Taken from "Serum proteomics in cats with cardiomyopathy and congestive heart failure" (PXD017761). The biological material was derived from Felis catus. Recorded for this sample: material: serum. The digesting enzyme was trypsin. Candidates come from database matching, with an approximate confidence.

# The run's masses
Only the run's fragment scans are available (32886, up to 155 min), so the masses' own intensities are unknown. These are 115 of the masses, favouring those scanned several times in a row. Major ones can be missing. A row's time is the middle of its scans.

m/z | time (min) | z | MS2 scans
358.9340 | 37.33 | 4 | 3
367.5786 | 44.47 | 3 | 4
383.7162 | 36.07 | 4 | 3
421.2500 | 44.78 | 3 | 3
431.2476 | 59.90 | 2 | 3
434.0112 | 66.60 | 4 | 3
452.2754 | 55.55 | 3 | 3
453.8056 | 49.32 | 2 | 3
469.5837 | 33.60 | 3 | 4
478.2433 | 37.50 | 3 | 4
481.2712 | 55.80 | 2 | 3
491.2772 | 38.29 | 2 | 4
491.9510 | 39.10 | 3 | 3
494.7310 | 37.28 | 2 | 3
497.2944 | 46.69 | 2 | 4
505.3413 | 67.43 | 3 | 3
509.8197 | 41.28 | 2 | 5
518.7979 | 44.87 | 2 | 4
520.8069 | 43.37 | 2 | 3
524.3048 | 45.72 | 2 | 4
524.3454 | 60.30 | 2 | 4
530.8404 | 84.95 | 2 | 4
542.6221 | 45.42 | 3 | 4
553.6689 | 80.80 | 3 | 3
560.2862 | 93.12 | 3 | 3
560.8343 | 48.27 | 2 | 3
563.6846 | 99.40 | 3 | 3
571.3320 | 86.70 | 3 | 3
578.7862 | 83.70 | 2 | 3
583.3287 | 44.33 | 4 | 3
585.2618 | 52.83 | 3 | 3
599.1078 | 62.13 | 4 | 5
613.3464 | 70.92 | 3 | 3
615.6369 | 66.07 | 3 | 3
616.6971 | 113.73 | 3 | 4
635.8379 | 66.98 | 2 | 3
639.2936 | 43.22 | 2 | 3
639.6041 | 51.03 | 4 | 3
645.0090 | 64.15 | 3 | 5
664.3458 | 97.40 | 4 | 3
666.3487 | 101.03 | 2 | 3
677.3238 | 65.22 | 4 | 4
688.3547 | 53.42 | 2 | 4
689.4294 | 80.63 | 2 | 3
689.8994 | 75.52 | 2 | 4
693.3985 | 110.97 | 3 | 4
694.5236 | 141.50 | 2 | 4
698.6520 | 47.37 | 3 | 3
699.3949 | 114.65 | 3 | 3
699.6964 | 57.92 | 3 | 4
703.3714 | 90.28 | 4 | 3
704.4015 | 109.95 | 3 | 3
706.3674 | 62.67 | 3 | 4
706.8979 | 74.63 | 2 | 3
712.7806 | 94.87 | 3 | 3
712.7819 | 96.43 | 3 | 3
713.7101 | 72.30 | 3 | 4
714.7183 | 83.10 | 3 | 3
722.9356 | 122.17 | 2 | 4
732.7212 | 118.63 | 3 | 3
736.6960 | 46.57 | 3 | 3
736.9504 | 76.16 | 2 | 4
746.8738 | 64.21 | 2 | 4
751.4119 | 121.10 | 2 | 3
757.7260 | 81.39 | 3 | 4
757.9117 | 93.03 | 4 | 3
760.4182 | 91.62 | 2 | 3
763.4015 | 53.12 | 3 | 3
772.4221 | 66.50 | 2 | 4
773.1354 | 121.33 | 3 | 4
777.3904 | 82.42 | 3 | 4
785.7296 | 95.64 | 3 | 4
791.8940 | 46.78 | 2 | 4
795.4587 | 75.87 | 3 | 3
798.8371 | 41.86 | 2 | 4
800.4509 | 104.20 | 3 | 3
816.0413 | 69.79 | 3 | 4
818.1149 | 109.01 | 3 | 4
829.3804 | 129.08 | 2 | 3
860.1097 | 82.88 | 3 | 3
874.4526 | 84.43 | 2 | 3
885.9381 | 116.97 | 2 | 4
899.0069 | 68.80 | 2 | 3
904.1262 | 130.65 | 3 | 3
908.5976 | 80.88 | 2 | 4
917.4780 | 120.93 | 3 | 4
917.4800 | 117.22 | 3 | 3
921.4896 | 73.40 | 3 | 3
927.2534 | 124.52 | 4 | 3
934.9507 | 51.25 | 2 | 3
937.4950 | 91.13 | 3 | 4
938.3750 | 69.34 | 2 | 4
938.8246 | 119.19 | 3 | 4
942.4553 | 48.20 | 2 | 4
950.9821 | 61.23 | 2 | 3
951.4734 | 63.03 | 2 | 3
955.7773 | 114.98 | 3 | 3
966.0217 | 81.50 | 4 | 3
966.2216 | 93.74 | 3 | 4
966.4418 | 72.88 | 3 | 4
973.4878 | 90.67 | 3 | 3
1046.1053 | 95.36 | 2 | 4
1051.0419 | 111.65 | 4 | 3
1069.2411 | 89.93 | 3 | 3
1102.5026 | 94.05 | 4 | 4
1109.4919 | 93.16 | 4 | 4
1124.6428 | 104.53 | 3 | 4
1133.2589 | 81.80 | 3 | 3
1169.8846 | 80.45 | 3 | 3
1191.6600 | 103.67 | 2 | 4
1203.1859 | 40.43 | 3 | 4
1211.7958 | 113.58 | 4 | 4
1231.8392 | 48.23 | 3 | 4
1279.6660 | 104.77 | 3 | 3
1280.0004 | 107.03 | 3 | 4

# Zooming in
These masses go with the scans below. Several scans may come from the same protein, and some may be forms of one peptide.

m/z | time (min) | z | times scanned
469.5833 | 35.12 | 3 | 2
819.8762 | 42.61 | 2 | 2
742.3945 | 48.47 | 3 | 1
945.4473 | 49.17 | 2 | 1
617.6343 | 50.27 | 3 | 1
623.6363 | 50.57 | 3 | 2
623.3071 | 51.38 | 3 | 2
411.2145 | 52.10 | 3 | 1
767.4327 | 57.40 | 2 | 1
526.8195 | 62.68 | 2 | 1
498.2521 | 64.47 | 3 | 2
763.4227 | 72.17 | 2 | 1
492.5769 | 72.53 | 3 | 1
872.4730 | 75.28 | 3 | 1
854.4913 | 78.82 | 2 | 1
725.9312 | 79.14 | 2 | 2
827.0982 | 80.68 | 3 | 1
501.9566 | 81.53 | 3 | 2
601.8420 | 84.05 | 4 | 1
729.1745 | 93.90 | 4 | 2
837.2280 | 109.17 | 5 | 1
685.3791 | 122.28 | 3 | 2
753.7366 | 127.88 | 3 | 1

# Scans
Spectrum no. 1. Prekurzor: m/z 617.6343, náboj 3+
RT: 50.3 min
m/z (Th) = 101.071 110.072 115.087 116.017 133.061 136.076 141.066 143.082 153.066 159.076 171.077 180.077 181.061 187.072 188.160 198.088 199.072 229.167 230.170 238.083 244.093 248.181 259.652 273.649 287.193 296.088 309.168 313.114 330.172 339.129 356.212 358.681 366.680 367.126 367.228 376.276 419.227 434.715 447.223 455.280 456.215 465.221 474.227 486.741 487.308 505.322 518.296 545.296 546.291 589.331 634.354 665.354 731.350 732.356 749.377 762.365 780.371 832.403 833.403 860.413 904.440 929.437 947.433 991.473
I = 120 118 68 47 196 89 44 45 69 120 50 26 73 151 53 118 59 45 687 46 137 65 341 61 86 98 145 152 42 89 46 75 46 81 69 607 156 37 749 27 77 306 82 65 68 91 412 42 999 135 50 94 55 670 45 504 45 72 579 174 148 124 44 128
Annotated peaks:
376.276	y1 +K[+229.1629]
505.322	y2 +E
665.354	y3 +C[+57.0215]
762.365	y4 +N[-17.0265]
833.403	y5 +A
904.440	y6 +A
991.473	y7 +S
287.193	b1 +[+229.1629]-G
447.223	b2 +C[+57.0215]
546.291	b3 +V
732.356	b5 +AD
860.413	b6 +Q
487.308	y2-H2O
929.437	b7-H2O
419.227	a2
518.296	a3
115.087	internal AA-CO
141.066	internal SA-H2O
143.082	internal AA
159.076	internal SA
187.072	internal AD
244.093	internal DQ
101.071	imm. Q
230.170	tag ion
Ranking:
1. [+229.1629]-GC[+57.0215]VADQSAAN[-17.0265]C[+57.0215]EK[+229.1629] [0.75]
Protein: Albumin (ALB, P49064), if the peptide is right

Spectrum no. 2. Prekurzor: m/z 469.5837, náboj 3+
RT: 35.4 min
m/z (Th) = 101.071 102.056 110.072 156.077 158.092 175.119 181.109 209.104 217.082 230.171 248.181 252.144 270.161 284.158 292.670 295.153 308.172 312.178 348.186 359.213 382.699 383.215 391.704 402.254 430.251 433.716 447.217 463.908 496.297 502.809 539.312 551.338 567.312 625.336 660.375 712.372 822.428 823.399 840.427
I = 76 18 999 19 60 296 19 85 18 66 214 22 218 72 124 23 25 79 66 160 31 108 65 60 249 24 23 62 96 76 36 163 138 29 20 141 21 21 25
Annotated peaks:
175.119	y1 +R
312.178	y2 +H
383.215	y3 +A
496.297	y4 +I
625.336	y5 +E
712.372	y6 +S
840.427	y7 +Q
359.213	b1 +[+229.1629]-E
430.251	b2 +A
567.312	b3 +H
284.158	b3²⁺
348.186	b4²⁺ +Q
391.704	b5²⁺ +S
158.092	y1-NH3
295.153	y2-NH3
822.428	y7-H2O
823.399	y7-NH3
382.699	b5-H2O²⁺
447.217	b6-H2O²⁺
402.254	a2
539.312	a3
463.908	p-NH3³⁺
181.109	internal AH-CO
209.104	internal AH
217.082	internal SE
101.071	imm. Q
102.056	imm. E
110.072	imm. H
230.171	tag ion
Ranking:
1. [+229.1629]-EAHQSEIAHR [0.99]
Protein: Albumin (ALB, P49064)

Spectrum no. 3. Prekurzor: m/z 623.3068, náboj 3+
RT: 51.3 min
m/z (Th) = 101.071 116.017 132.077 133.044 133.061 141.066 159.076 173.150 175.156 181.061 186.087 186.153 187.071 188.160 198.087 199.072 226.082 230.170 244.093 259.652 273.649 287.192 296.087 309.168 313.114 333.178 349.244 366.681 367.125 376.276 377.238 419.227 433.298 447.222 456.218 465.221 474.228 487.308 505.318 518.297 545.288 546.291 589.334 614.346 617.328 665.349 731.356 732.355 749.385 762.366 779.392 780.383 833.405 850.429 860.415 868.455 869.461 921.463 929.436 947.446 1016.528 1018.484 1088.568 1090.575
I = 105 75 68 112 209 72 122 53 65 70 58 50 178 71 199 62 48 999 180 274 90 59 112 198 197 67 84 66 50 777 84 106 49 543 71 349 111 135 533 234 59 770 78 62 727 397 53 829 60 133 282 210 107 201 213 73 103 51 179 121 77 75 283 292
Annotated peaks:
376.276	y1 +K[+229.1629]
505.318	y2 +E
665.349	y3 +C[+57.0215]
333.178	y3²⁺
779.392	y4 +N
850.429	y5 +A
921.463	y6 +A
287.192	b1 +[+229.1629]-G
447.222	b2 +C[+57.0215]
546.291	b3 +V
617.328	b4 +A
732.355	b5 +D
860.415	b6 +Q
947.446	b7 +S
1018.484	b8 +A
487.308	y2-H2O
762.366	y4-NH3
833.405	y5-NH3
929.436	b7-H2O
419.227	a2
518.297	a3
589.334	a4
141.066	internal SA-H2O
159.076	internal SA
186.087	internal AN
187.071	internal AD
244.093	internal DQ
101.071	imm. Q
133.044	imm. C(cam)
230.170	tag ion
Ranking:
1. [+229.1629]-GC[+57.0215]VADQSAANC[+57.0215]EK[+229.1629] [0.99]
Protein: Albumin (ALB, P49064)

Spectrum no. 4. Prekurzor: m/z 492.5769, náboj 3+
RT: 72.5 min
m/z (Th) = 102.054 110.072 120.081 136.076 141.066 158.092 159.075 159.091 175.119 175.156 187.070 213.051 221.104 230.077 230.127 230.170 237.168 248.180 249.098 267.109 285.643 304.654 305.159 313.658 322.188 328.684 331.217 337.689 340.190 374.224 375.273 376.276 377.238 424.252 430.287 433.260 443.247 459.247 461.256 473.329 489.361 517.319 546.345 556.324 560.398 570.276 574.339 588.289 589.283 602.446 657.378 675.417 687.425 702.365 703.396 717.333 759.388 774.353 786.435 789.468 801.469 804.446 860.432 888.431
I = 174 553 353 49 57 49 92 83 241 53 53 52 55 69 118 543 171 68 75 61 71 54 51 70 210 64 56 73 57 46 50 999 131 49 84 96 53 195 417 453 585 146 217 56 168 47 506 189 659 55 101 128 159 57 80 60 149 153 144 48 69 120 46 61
Annotated peaks:
175.119	y1 +R
322.188	y2 +F
459.247	y3 +H
230.127	y3²⁺
588.289	y4 +E
717.333	y5 +E
774.353	y6 +G
377.238	b1 +[+229.1629]-F
589.283	b3 +N[-17.0265]D
702.365	b4 +L
759.388	b5 +G
888.431	b6 +E
158.092	y1-NH3
305.159	y2-NH3
570.276	y4-H2O
285.643	y4-H2O²⁺
860.432	a6
102.054	imm. E
110.072	imm. H
120.081	imm. F
230.170	tag ion
Ranking:
1. [+229.1629]-FN[-17.0265]DLGEEHFR [0.75]
Protein: Albumin (ALB, P49064), if the peptide is right

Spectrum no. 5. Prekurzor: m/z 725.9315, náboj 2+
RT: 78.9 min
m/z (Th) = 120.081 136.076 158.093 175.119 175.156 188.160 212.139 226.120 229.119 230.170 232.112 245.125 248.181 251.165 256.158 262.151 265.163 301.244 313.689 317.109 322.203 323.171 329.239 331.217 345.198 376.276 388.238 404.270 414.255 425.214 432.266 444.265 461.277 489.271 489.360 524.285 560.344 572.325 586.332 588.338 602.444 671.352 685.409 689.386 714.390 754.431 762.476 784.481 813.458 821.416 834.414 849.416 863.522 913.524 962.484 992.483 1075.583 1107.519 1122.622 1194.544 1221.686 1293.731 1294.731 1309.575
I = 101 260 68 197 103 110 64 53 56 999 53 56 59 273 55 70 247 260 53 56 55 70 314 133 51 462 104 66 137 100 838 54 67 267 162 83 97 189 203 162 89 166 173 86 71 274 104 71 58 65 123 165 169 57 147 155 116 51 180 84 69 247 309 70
Annotated peaks:
376.276	y1 +K[+229.1629]
489.360	y2 +L
1122.622	y7
329.239	b1 +[+229.1629]-V
444.265	b2 +N[+0.9840]
1075.583	b7
301.244	a1
120.081	imm. F
230.170	tag ion
Ranking:
1. [+229.1629]-VN[+0.9840]IEFELK[+229.1629] [0.65]
Protein: Synaptonemal complex protein 1 (SYCP1, A0ABI7YN39), if the peptide is right

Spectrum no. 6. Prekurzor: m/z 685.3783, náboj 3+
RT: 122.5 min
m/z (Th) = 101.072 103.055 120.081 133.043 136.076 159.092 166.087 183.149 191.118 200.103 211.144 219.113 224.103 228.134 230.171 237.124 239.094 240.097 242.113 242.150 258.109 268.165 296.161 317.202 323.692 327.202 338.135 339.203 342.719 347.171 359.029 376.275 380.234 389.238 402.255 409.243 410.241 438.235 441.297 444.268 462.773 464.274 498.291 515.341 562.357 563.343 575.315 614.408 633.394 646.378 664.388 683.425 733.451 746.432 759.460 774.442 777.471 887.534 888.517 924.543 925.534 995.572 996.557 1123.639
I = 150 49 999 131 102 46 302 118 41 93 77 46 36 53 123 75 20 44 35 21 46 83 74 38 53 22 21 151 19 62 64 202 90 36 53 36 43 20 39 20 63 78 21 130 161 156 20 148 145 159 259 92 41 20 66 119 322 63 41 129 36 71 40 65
Annotated peaks:
166.087	y1 +F
237.124	y2 +A
575.315	y5 +PLQ
317.202	b1 +[+229.1629]-S
464.274	b2 +F
563.343	b3 +V
664.388	b4 +T
777.471	b5 +L
924.543	b6 +F
995.572	b7 +A
1123.639	b8 +Q
219.113	y2-H2O
347.171	y3-H2O
646.378	b4-H2O
759.460	b5-H2O
183.149	internal PL-CO
200.103	internal AQ
211.144	internal PL
228.134	internal QV
240.097	internal QE-H2O
242.150	internal LQ
258.109	internal QE
339.203	internal PLQ
410.241	internal PLQA
101.072	imm. Q
120.081	imm. F
230.171	tag ion
Ranking:
1. [+229.1629]-SFVTLFAQVQEPLQAF [0.99]
Protein: Pentraxin family member (CRP, A0ABI7XJI2)

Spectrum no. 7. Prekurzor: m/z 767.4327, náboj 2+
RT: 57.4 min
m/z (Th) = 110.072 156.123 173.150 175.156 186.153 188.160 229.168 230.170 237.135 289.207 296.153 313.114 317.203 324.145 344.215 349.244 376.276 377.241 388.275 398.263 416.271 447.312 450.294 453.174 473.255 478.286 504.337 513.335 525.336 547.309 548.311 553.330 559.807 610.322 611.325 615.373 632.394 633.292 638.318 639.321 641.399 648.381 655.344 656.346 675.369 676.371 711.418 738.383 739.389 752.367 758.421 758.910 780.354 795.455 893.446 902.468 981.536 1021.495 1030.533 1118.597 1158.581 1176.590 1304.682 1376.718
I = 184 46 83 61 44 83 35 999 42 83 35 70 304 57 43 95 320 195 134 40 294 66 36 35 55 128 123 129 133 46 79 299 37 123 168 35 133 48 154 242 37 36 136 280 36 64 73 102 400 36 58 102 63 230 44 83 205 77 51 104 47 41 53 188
Annotated peaks:
376.276	y1 +K[+229.1629]
504.337	y2 +Q
632.394	y3 +Q
795.455	y4 +Y
981.536	y5 +W
1118.597	y6 +H
559.807	y6²⁺
317.203	b1 +[+229.1629]-S
416.271	b2 +V
553.330	b3 +H
902.468	b5 +WY
1030.533	b6 +Q
1158.581	b7 +Q
615.373	y3-NH3
398.263	b2-H2O
289.207	a1
388.275	a2
525.336	a3
758.421	p-H2O²⁺
110.072	imm. H
230.170	tag ion
Ranking:
1. [+229.1629]-SVHWYQQK[+229.1629] [0.99]
Protein: Ig lambda variable (A0A291NH80)

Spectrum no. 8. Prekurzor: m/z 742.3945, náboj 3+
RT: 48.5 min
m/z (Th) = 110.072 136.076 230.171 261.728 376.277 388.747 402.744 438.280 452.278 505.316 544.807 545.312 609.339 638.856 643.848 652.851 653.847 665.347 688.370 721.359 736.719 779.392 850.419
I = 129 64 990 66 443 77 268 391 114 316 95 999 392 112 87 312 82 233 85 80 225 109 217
Relative to scan 3, this peptide measures about 357.26 Da heavier. Shared peaks include scan 3's y1, y2, y3, y4 and y5.
Annotated peaks:
376.277	y1 +K[+229.1629]
505.316	y2 +E
665.347	y3 +C[+57.0215]
779.392	y4 +N
850.419	y5 +A
402.744	b3²⁺ +[+229.1629]-K[+229.1629]GC[+57.0215]
452.278	b4²⁺ +V
545.312	b6²⁺ +AD
609.339	b7²⁺ +Q
652.851	b8²⁺ +S
688.370	b9²⁺ +A
643.848	b8-H2O²⁺
736.719	p-NH3³⁺
230.171	tag ion
Ranking:
1. [+229.1629]-K[+229.1629]GC[+57.0215]VADQSAANC[+57.0215]EK[+229.1629] [0.99]
Protein: Albumin (ALB, P49064)

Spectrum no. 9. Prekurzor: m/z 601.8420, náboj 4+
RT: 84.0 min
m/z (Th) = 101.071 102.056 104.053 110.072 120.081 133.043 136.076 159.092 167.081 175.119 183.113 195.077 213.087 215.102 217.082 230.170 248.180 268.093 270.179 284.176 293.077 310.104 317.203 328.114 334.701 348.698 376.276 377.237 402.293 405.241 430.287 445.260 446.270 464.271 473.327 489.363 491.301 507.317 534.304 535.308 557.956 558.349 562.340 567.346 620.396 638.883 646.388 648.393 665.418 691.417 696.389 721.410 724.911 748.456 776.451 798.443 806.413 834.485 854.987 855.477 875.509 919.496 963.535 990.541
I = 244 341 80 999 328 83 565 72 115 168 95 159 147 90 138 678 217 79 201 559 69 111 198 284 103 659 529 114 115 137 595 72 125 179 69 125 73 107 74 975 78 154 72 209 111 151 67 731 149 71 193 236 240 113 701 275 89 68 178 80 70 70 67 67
Annotated peaks:
175.119	y1 +R
446.270	y4 +ASL
646.388	y6 +TV
806.413	y7 +C[+57.0215]
919.496	y8 +L
638.883	y9²⁺ +K[+229.1629]
724.911	y11²⁺ +GD
798.443	y12²⁺ +F
854.987	y13²⁺ +L
317.203	b1 +[+229.1629]-S
430.287	b2 +L
567.346	b3 +H
284.176	b3²⁺
696.389	b4 +E
348.698	b4²⁺
405.241	b5²⁺ +L
402.293	a2
102.056	imm. E
110.072	imm. H
120.081	imm. F
133.043	imm. C(cam)
230.170	tag ion
Ranking:
1. [+229.1629]-SLHELFGDK[+229.1629]LC[+57.0215]TVASLR [0.99]
Protein: a variant or close relative of Albumin (ALB, P49064)

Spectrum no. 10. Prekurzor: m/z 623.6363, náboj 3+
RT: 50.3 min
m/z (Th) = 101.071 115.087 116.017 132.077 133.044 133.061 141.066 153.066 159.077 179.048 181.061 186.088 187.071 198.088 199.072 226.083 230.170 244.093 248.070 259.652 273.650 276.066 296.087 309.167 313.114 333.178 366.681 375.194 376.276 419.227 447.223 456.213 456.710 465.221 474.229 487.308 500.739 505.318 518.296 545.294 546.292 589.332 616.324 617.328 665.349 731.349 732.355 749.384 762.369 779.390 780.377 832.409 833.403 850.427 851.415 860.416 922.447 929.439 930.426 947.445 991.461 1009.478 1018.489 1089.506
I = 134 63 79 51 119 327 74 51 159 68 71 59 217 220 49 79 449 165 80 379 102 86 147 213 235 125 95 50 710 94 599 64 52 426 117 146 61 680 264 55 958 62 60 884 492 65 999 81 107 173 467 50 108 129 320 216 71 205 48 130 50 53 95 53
Against scan 3, this peptide measures about 0.99 Da heavier. Recurring here: that scan's b5, b6, b7, b8, y1, y2, y3 and y3²⁺. Moved by the same mass: scan 3's y4 to 780.377, y5 to 851.415, y6 to 922.447.
Annotated peaks:
376.276	y1 +K[+229.1629]
505.318	y2 +E
665.349	y3 +C[+57.0215]
333.178	y3²⁺
780.377	y4 +N[+0.9840]
851.415	y5 +A
922.447	y6 +A
1009.478	y7 +S
447.223	b2 +[+229.1629]-GC[+57.0215]
546.292	b3 +V
617.328	b4 +A
732.355	b5 +D
860.416	b6 +Q
947.445	b7 +S
1018.489	b8 +A
487.308	y2-H2O
762.369	y4-H2O
833.403	y5-H2O
929.439	b7-H2O
930.426	b7-NH3
419.227	a2
518.296	a3
589.332	a4
141.066	internal SA-H2O
159.077	internal SA
187.071	internal AD
244.093	internal DQ
248.070	internal N[+0.9840]C[+57.0215]-CO
276.066	internal N[+0.9840]C[+57.0215]
101.071	imm. Q
133.044	imm. C(cam)
230.170	tag ion
Ranking:
1. [+229.1629]-GC[+57.0215]VADQSAAN[+0.9840]C[+57.0215]EK[+229.1629] [0.98]
Protein: Albumin (ALB, P49064)

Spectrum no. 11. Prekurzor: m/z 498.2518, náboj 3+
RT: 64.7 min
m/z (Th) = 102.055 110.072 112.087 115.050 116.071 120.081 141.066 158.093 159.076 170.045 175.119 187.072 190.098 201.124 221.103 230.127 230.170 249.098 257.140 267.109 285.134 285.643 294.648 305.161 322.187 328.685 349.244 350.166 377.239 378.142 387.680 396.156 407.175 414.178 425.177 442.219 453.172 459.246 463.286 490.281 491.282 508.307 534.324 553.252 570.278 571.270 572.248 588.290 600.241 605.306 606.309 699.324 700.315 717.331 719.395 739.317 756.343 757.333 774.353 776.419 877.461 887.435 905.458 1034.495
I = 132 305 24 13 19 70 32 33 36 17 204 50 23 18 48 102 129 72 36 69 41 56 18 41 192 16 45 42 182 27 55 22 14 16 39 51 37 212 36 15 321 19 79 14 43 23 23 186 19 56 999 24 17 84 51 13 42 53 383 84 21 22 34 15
Annotated peaks:
175.119	y1 +R
322.187	y2 +F
459.246	y3 +H
230.127	y3²⁺
588.290	y4 +E
294.648	y4²⁺
717.331	y5 +E
774.353	y6 +G
387.680	y6²⁺
887.435	y7 +L
377.239	b1 +[+229.1629]-F
491.282	b2 +N
606.309	b3 +D
719.395	b4 +L
776.419	b5 +G
905.458	b6 +E
1034.495	b7 +E
158.093	y1-NH3
305.161	y2-NH3
442.219	y3-NH3
570.278	y4-H2O
285.643	y4-H2O²⁺
699.324	y5-H2O
350.166	y5-H2O²⁺
756.343	y6-H2O
757.333	y6-NH3
349.244	a1
463.286	a2
877.461	a6
159.076	internal GE-CO
187.072	internal GE
249.098	internal EH-H2O
257.140	internal HF-CO
267.109	internal EH
285.134	internal HF
414.178	internal EHF
453.172	internal GEEH
102.055	imm. E
110.072	imm. H
112.087	imm. R-NH3
120.081	imm. F
230.170	tag ion
Ranking:
1. [+229.1629]-FNDLGEEHFR [0.99]
Protein: Albumin (ALB, P49064)

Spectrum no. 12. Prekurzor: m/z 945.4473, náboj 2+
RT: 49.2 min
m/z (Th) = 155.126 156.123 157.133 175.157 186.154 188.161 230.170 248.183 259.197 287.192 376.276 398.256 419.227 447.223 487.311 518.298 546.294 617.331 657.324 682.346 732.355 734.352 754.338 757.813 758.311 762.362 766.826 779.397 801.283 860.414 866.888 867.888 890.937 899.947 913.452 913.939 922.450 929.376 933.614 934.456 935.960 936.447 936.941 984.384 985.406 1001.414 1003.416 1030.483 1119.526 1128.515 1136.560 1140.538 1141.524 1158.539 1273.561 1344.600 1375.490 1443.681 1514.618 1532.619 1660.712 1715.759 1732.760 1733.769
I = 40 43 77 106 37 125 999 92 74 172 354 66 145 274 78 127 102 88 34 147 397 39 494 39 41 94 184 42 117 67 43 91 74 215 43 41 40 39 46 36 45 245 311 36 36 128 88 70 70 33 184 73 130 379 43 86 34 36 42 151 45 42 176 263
Annotated peaks: nothing assigned
Ranking: no confident match

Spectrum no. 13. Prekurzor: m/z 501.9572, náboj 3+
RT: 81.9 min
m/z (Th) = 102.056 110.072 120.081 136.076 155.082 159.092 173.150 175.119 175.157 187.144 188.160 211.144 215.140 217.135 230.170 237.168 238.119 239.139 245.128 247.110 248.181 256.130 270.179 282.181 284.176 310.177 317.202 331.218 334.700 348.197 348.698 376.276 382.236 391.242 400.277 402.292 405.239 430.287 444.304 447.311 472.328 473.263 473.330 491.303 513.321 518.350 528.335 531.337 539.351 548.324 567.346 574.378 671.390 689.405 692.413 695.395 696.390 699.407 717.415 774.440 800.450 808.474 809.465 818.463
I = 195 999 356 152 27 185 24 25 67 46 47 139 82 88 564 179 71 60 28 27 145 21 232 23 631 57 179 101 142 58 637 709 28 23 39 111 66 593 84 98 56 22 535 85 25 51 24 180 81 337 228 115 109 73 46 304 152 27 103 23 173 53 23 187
Relative to scan 9, the neutral mass is about 900.49 Da lighter. Shared peaks include scan 9's b1, b2, b3, b3²⁺, b4, b4²⁺ and b5²⁺. Shifted by that mass, divided by the ion's charge: scan 9's y12²⁺ to 348.197 (y4²⁺ here).
Annotated peaks:
376.276	y1 +K[+229.1629]
491.303	y2 +D
548.324	y3 +G
695.395	y4 +F
348.197	y4²⁺
808.474	y5 +L
317.202	b1 +[+229.1629]-S
430.287	b2 +L
567.346	b3 +H
284.176	b3²⁺
696.390	b4 +E
348.698	b4²⁺
809.465	b5 +L
405.239	b5²⁺
402.292	a2
539.351	a3
102.056	imm. E
110.072	imm. H
120.081	imm. F
230.170	tag ion
Ranking:
1. [+229.1629]-SLHELFGDK[+229.1629] [0.99]
Protein: a variant or close relative of Albumin (ALB, P49064)

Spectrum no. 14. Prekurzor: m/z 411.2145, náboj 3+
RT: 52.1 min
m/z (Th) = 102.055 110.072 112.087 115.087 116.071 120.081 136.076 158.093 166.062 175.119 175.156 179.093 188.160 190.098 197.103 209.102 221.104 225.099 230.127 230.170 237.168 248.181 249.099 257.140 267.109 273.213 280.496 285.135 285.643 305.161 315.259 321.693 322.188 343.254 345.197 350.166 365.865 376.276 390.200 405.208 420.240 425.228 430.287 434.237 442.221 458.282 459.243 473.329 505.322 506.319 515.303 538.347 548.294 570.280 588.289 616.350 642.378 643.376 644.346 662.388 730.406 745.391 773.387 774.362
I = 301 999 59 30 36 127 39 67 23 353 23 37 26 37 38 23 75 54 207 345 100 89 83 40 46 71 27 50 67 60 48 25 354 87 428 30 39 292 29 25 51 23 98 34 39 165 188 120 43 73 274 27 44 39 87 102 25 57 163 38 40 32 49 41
Against scan 11, this peptide measures about 261.11 Da lighter. Recurring here: that scan's y1, y2, y3, y3²⁺ and y4. Shifted by that mass: scan 11's b3 to 345.197 (b1 here), b4 to 458.282 (b2 here), b5 to 515.303 (b3 here), b6 to 644.346 (b4 here), b7 to 773.387 (b5 here).
Annotated peaks:
175.119	y1 +R
322.188	y2 +F
459.243	y3 +H
230.127	y3²⁺
588.289	y4 +E
345.197	b1 +[+229.1629]-D
458.282	b2 +L
515.303	b3 +G
644.346	b4 +E
773.387	b5 +E
158.093	y1-NH3
305.161	y2-NH3
442.221	y3-NH3
570.280	y4-H2O
285.643	y4-H2O²⁺
350.166	y5-H2O²⁺
430.287	a2
616.350	a4
745.391	a5
405.208	p-H2O³⁺
249.099	internal EH-H2O
257.140	internal HF-CO
267.109	internal EH
285.135	internal HF
102.055	imm. E
110.072	imm. H
112.087	imm. R-NH3
120.081	imm. F
230.170	tag ion
Ranking:
1. [+229.1629]-DLGEEHFR [0.99]
Protein: Albumin (ALB, P49064)

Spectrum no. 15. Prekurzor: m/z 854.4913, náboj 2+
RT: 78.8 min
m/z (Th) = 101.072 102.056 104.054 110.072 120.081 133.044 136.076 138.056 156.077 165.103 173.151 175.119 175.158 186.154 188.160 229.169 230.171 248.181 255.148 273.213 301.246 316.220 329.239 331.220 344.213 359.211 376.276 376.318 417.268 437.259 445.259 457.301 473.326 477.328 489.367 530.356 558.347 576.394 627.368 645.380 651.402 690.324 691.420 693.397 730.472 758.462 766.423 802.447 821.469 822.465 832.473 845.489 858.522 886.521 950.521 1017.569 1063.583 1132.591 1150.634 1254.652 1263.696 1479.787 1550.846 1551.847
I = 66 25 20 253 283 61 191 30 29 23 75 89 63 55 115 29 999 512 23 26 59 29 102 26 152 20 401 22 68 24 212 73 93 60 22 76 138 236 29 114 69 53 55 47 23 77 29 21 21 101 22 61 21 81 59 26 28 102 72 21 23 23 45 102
Annotated peaks:
376.276	y1 +K[+229.1629]
489.367	y2 +L
576.394	y3 +S
691.420	y4 +N[+0.9840]
822.465	y5 +M
950.521	y6 +Q
1150.634	y8 +SL
344.213	b1 +[+229.1629]-N
445.259	b2 +T
558.347	b3 +L
645.380	b4 +S
758.462	b5 +L
886.521	b6 +Q
1017.569	b7 +M
1132.591	b8 +N[+0.9840]
627.368	b4-H2O
316.220	a1
417.268	a2
530.356	a3
730.472	a5
858.522	a6
845.489	p-H2O²⁺
101.072	imm. Q
104.054	imm. M
230.171	tag ion
Ranking:
1. [+229.1629]-NTLSLQMN[+0.9840]SLK[+229.1629] [0.99]
Protein: IgH variable region (A0A291NGT3)

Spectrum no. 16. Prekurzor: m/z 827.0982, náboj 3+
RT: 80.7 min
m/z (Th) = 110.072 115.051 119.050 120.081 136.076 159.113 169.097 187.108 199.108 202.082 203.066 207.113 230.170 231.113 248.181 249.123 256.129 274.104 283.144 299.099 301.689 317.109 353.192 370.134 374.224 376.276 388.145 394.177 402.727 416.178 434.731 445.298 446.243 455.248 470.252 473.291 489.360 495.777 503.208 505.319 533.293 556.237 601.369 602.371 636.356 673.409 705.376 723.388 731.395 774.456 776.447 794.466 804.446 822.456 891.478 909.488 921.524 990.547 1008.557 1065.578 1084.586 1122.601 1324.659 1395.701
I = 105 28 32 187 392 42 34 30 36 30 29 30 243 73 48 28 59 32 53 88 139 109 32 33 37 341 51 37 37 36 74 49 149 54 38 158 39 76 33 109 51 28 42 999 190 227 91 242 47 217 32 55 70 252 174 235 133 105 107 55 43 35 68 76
Annotated peaks:
376.276	y1 +K[+229.1629]
505.319	y2 +E
602.371	y3 +P
301.689	y3²⁺
673.409	y4 +A
774.456	y5 +T
921.524	y6 +F
1084.586	y7 +Y
374.224	b2 +[+229.1629]-SG
473.291	b3 +V
636.356	b4 +Y
723.388	b5 +S
822.456	b6 +V
909.488	b7 +S
1008.557	b8 +V
1065.578	b9 +G
1122.601	b10 +G
1324.659	b12 +SD
1395.701	b13 +A
705.376	b5-H2O
804.446	b6-H2O
891.478	b7-H2O
990.547	b8-H2O
445.298	a3
794.466	a6
115.051	internal GG
159.113	internal SV-CO
169.097	internal AP
187.108	internal SV
202.082	internal GGS
203.066	internal SD
231.113	internal FT-H2O
249.123	internal FT
274.104	internal SDA
317.109	internal GGSD
120.081	imm. F
136.076	imm. Y
230.170	tag ion
Ranking:
1. [+229.1629]-SGVYSVSVGGSDAYFTAPEK[+229.1629] [0.99]
Protein: Pentraxin family member (CRP, A0ABI7XJI2)

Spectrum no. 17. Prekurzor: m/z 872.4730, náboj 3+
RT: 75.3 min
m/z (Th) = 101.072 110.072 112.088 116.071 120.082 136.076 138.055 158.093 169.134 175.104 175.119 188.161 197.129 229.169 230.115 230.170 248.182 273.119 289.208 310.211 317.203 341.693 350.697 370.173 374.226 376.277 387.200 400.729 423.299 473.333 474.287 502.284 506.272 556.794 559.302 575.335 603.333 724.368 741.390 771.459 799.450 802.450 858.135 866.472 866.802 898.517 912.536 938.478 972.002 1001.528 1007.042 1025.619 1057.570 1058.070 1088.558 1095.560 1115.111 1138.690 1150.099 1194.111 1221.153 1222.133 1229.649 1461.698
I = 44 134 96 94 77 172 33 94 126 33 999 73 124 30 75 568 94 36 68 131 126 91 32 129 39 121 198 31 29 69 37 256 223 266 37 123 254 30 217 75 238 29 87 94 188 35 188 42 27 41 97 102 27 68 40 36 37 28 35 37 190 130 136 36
Annotated peaks:
175.119	y1 +R
387.200	y3 +PD
741.390	y7
506.272	y9²⁺ +NR
556.794	y10²⁺ +T
1007.042	y18²⁺
1057.570	y19²⁺ +T
1150.099	y21²⁺ +GQ
317.203	b1 +[+229.1629]-S
374.226	b2 +G
502.284	b3 +Q
603.333	b4 +T
799.450	b6 +PV
912.536	b7 +L
1025.619	b8 +I
1115.111	b19²⁺
1221.153	b21²⁺ +PD
158.093	y1-NH3
273.119	y2-NH3
370.173	y3-NH3
724.368	y7-NH3
1095.560	y10-NH3
289.208	a1
474.287	a3
575.335	a4
771.459	a6
866.472	p-H2O³⁺
866.802	p-NH3³⁺
169.134	internal PV-CO
197.129	internal PV
230.115	internal QT
310.211	internal PVL
423.299	internal PVLI
101.072	imm. Q
112.088	imm. R-NH3
136.076	imm. Y
230.170	tag ion
1058.070	y19²⁺+i
Ranking:
1. [+229.1629]-SGQTPVLIIYSDTNRPSGIPDR [0.99]
Protein: Ig lambda variable (A0A291NH80)

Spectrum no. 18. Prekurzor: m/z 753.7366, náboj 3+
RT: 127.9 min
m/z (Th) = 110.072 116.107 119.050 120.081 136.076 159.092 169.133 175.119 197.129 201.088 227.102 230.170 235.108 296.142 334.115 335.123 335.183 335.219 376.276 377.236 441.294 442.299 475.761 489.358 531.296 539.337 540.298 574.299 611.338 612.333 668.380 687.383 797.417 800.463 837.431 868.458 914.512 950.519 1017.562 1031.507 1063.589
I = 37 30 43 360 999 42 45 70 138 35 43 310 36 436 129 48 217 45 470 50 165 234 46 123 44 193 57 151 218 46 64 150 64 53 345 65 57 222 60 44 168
Annotated peaks: nothing assigned
Ranking: unidentified

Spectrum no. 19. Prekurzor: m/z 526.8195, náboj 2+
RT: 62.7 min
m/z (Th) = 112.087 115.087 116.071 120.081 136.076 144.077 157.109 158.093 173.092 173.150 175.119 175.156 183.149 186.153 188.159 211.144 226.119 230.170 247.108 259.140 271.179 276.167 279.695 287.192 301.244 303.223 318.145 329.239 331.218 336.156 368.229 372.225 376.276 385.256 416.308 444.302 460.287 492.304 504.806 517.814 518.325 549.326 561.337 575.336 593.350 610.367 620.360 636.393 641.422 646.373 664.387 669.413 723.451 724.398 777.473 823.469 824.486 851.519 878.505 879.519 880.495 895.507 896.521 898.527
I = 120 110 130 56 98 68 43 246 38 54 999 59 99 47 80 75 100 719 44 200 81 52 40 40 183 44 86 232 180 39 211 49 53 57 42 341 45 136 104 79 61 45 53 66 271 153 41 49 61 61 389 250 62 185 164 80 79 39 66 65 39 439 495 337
Annotated peaks:
175.119	y1 +R
276.167	y2 +T
460.287	y4 +AL
561.337	y5 +T
724.398	y6 +Y
329.239	b1 +[+229.1629]-V
492.304	b2 +Y
593.350	b3 +T
664.387	b4 +A
777.473	b5 +L
157.109	y1-H2O
158.093	y1-NH3
259.140	y2-NH3
372.225	y3-NH3
575.336	b3-H2O
646.373	b4-H2O
301.244	a1
636.393	a4
517.814	p-H2O²⁺
318.145	internal YTA-H2O
336.156	internal YTA
112.087	imm. R-NH3
136.076	imm. Y
230.170	tag ion
Ranking:
1. [+229.1629]-VYTALTR [0.99]
Protein: Pentraxin family member (CRP, A0ABI7XJI2)

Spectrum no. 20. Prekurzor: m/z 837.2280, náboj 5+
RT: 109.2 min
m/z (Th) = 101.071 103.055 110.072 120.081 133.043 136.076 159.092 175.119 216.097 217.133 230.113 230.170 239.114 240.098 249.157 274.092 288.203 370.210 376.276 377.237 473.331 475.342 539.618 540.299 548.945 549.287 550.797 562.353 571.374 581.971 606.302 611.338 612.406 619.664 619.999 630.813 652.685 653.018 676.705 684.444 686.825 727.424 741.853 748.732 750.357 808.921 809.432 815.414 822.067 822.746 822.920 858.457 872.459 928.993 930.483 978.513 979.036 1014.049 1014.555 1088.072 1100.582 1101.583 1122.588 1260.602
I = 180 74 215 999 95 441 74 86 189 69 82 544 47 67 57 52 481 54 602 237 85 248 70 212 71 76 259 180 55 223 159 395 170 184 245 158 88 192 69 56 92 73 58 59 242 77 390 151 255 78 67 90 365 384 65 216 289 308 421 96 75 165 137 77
Annotated peaks:
376.276	y1 +K[+229.1629]
475.342	y2 +V
612.406	y3 +H
727.424	y4 +D
1100.582	y7 +PFE
550.797	y7²⁺
1260.602	y8 +C[+57.0215]
630.813	y8²⁺
815.414	y11²⁺ +LQQ
377.237	b1 +[+229.1629]-F
606.302	b3 +ND
822.920	b12²⁺
548.945	b12³⁺
872.459	b13²⁺ +V
581.971	b13³⁺
928.993	b14²⁺ +L
619.664	b14³⁺
978.513	b15²⁺ +V
652.685	b15³⁺
1014.049	b16²⁺ +A
750.357	y10-NH3²⁺
1122.588	b18-NH3²⁺
370.210	internal LQQ
101.071	imm. Q
110.072	imm. H
120.081	imm. F
133.043	imm. C(cam)
136.076	imm. Y
230.170	tag ion
619.999	b14³⁺+i
653.018	b15³⁺+i
1014.555	b16²⁺+i
Ranking:
1. [+229.1629]-FNDLGEEHFRGLVLVAFSQ[+0.9840]YLQQC[+57.0215]PFEDHVK[+229.1629] [0.20]
2. [+229.1629]-FNDLGEEHFRGLVLVAFSQYLQQ[+0.9840]C[+57.0215]PFEDHVK[+229.1629] [0.05]
Protein: Albumin (ALB, P49064), if the peptide is right

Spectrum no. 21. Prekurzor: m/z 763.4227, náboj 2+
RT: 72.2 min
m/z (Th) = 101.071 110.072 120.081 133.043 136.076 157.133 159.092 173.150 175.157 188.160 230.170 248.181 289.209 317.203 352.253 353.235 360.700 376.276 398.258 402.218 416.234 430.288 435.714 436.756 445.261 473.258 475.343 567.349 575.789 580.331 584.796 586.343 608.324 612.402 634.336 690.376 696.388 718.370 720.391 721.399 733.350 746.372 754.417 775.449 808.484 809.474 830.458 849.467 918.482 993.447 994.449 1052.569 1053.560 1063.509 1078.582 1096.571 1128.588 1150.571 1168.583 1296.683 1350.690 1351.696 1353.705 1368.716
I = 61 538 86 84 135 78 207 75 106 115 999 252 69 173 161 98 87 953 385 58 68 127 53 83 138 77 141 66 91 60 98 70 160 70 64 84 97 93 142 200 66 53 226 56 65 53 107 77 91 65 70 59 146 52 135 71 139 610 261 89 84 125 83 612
Against scan 13, this peptide measures about 21.98 Da heavier. Shared peaks include that scan's b1, b2, b3, b4, b5 and y1. Shifted by that mass: that scan's y5 to 830.458.
Annotated peaks:
376.276	y1 +K[+229.1629]
830.458	y5
1096.571	y7 +HE
317.203	b1 +[+229.1629]-S
430.288	b2 +L
567.349	b3 +H
696.388	b4 +E
809.474	b5 +L
1150.571	b8 +FGD[+21.9819]
575.789	b8²⁺
289.209	a1
754.417	p-H2O²⁺
110.072	imm. H
120.081	imm. F
230.170	tag ion
Ranking:
1. [+229.1629]-SLHELFGDK[+229.1629] plus a sodium ion in place of a proton (+21.982 Da), site not determined [0.90]
Protein: a variant or close relative of Albumin (ALB, P49064)

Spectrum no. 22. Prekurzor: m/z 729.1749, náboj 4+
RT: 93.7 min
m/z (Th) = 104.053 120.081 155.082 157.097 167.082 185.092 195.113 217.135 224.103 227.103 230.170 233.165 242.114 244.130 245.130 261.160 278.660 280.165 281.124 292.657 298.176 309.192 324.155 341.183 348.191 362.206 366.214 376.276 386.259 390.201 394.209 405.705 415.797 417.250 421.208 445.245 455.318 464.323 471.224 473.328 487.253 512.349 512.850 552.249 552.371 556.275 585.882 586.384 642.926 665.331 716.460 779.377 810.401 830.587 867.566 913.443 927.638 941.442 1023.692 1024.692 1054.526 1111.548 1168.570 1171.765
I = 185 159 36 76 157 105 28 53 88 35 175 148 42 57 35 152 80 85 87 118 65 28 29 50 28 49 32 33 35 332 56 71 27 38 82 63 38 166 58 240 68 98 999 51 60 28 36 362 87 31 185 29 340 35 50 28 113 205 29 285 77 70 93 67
Annotated peaks: nothing assigned
Ranking: no reliable match
A peptide near this m/z would explain some peaks: [+229.1629]-C[+57.0215]PPPEM[+15.9949]LGGPSIFIFPPK[+229.1629]PK[+229.1629] (4+), giving y1 376.276, y2 473.328, b2 487.253, b5 810.401, y3 830.587, y4 927.638, y5 1024.692, y6 1171.765

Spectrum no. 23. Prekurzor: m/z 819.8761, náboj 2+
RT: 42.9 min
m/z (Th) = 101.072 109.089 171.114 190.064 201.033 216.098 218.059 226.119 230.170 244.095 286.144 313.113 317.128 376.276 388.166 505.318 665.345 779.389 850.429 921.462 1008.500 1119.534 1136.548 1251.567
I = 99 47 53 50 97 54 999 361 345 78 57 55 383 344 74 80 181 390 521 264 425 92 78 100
Against scan 3, the neutral mass is about 229.16 Da lighter. Recurring here: scan 3's y1, y2, y3, y4, y5 and y6. Moved by the same mass: that scan's b2 to 218.059, b3 to 317.128, b4 to 388.166.
Annotated peaks:
376.276	y1 +K[+229.1629]
505.318	y2 +E
665.345	y3 +C[+57.0215]
779.389	y4 +N
850.429	y5 +A
921.462	y6 +A
1008.500	y7 +S
1136.548	y8 +Q
1251.567	y9 +D
218.059	b2 +GC[+57.0215]
317.128	b3 +V
388.166	b4 +A
1119.534	y8-NH3
190.064	a2
171.114	internal VA
216.098	internal QS
244.095	internal DQ
101.072	imm. Q
230.170	tag ion
Ranking:
1. GC[+57.0215]VADQSAANC[+57.0215]EK[+229.1629] [0.99]
Protein: Albumin (ALB, P49064)

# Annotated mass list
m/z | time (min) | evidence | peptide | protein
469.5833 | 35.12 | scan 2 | [+229.1629]-EAHQSEIAHR | ALB
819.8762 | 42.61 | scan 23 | GC[+57.0215]VADQSAANC[+57.0215]EK[+229.1629] | ALB
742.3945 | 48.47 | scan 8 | [+229.1629]-K[+229.1629]GC[+57.0215]VADQSAANC[+57.0215]EK[+229.1629] | ALB
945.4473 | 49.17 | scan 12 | unassigned | -
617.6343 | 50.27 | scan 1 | [+229.1629]-GC[+57.0215]VADQSAAN[-17.0265]C[+57.0215]EK[+229.1629] (uncertain) | ALB, if the peptide is right
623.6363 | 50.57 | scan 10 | [+229.1629]-GC[+57.0215]VADQSAAN[+0.9840]C[+57.0215]EK[+229.1629] | ALB
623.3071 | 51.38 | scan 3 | [+229.1629]-GC[+57.0215]VADQSAANC[+57.0215]EK[+229.1629] | ALB
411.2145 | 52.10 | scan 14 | [+229.1629]-DLGEEHFR | ALB
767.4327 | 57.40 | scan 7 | [+229.1629]-SVHWYQQK[+229.1629] | Ig lambda variable (A0A291NH80)
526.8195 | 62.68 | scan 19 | [+229.1629]-VYTALTR | CRP
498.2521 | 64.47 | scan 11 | [+229.1629]-FNDLGEEHFR | ALB
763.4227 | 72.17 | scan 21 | [+229.1629]-SLHELFGDK[+229.1629] with a sodium ion in place of a proton (+21.982 Da) (unlocalised) | a variant or close relative of ALB
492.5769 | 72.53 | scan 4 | [+229.1629]-FN[-17.0265]DLGEEHFR (uncertain) | ALB, if the peptide is right
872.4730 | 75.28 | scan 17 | [+229.1629]-SGQTPVLIIYSDTNRPSGIPDR | Ig lambda variable (A0A291NH80)
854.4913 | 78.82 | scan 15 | [+229.1629]-NTLSLQMN[+0.9840]SLK[+229.1629] | IgH variable region (A0A291NGT3)
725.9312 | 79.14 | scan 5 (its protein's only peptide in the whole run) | [+229.1629]-VN[+0.9840]IEFELK[+229.1629] (uncertain) | SYCP1, if the peptide is right (rests on one peptide)
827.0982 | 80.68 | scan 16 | [+229.1629]-SGVYSVSVGGSDAYFTAPEK[+229.1629] | CRP
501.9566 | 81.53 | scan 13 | [+229.1629]-SLHELFGDK[+229.1629] | a variant or close relative of ALB
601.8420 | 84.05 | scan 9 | [+229.1629]-SLHELFGDK[+229.1629]LC[+57.0215]TVASLR | a variant or close relative of ALB
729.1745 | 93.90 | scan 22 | unassigned | -
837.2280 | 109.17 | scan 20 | [+229.1629]-FNDLGEEHFRGLVLVAFSQ[+0.9840]YLQQC[+57.0215]PFEDHVK[+229.1629] (only a guess) | ALB, if the peptide is right
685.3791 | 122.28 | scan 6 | [+229.1629]-SFVTLFAQVQEPLQAF | CRP
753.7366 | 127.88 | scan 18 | unassigned | -

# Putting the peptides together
- Scans 2, 3, 8, 9, 10, 11, 13, 14, 21 and 23: 7 peptides of Albumin (ALB, P49064) or of its close relatives. Scans 1, 4 and 20 may belong here too.
- Scans 6, 16 and 19: 3 peptides of Pentraxin family member (CRP, A0ABI7XJI2). These scans cover residues 37-52, 58-64 and 87-106 of its 223 residues.
- Scans 7 and 17: 2 peptides of Ig lambda variable (A0A291NH80). These scans cover residues 50-79 of its 189 residues.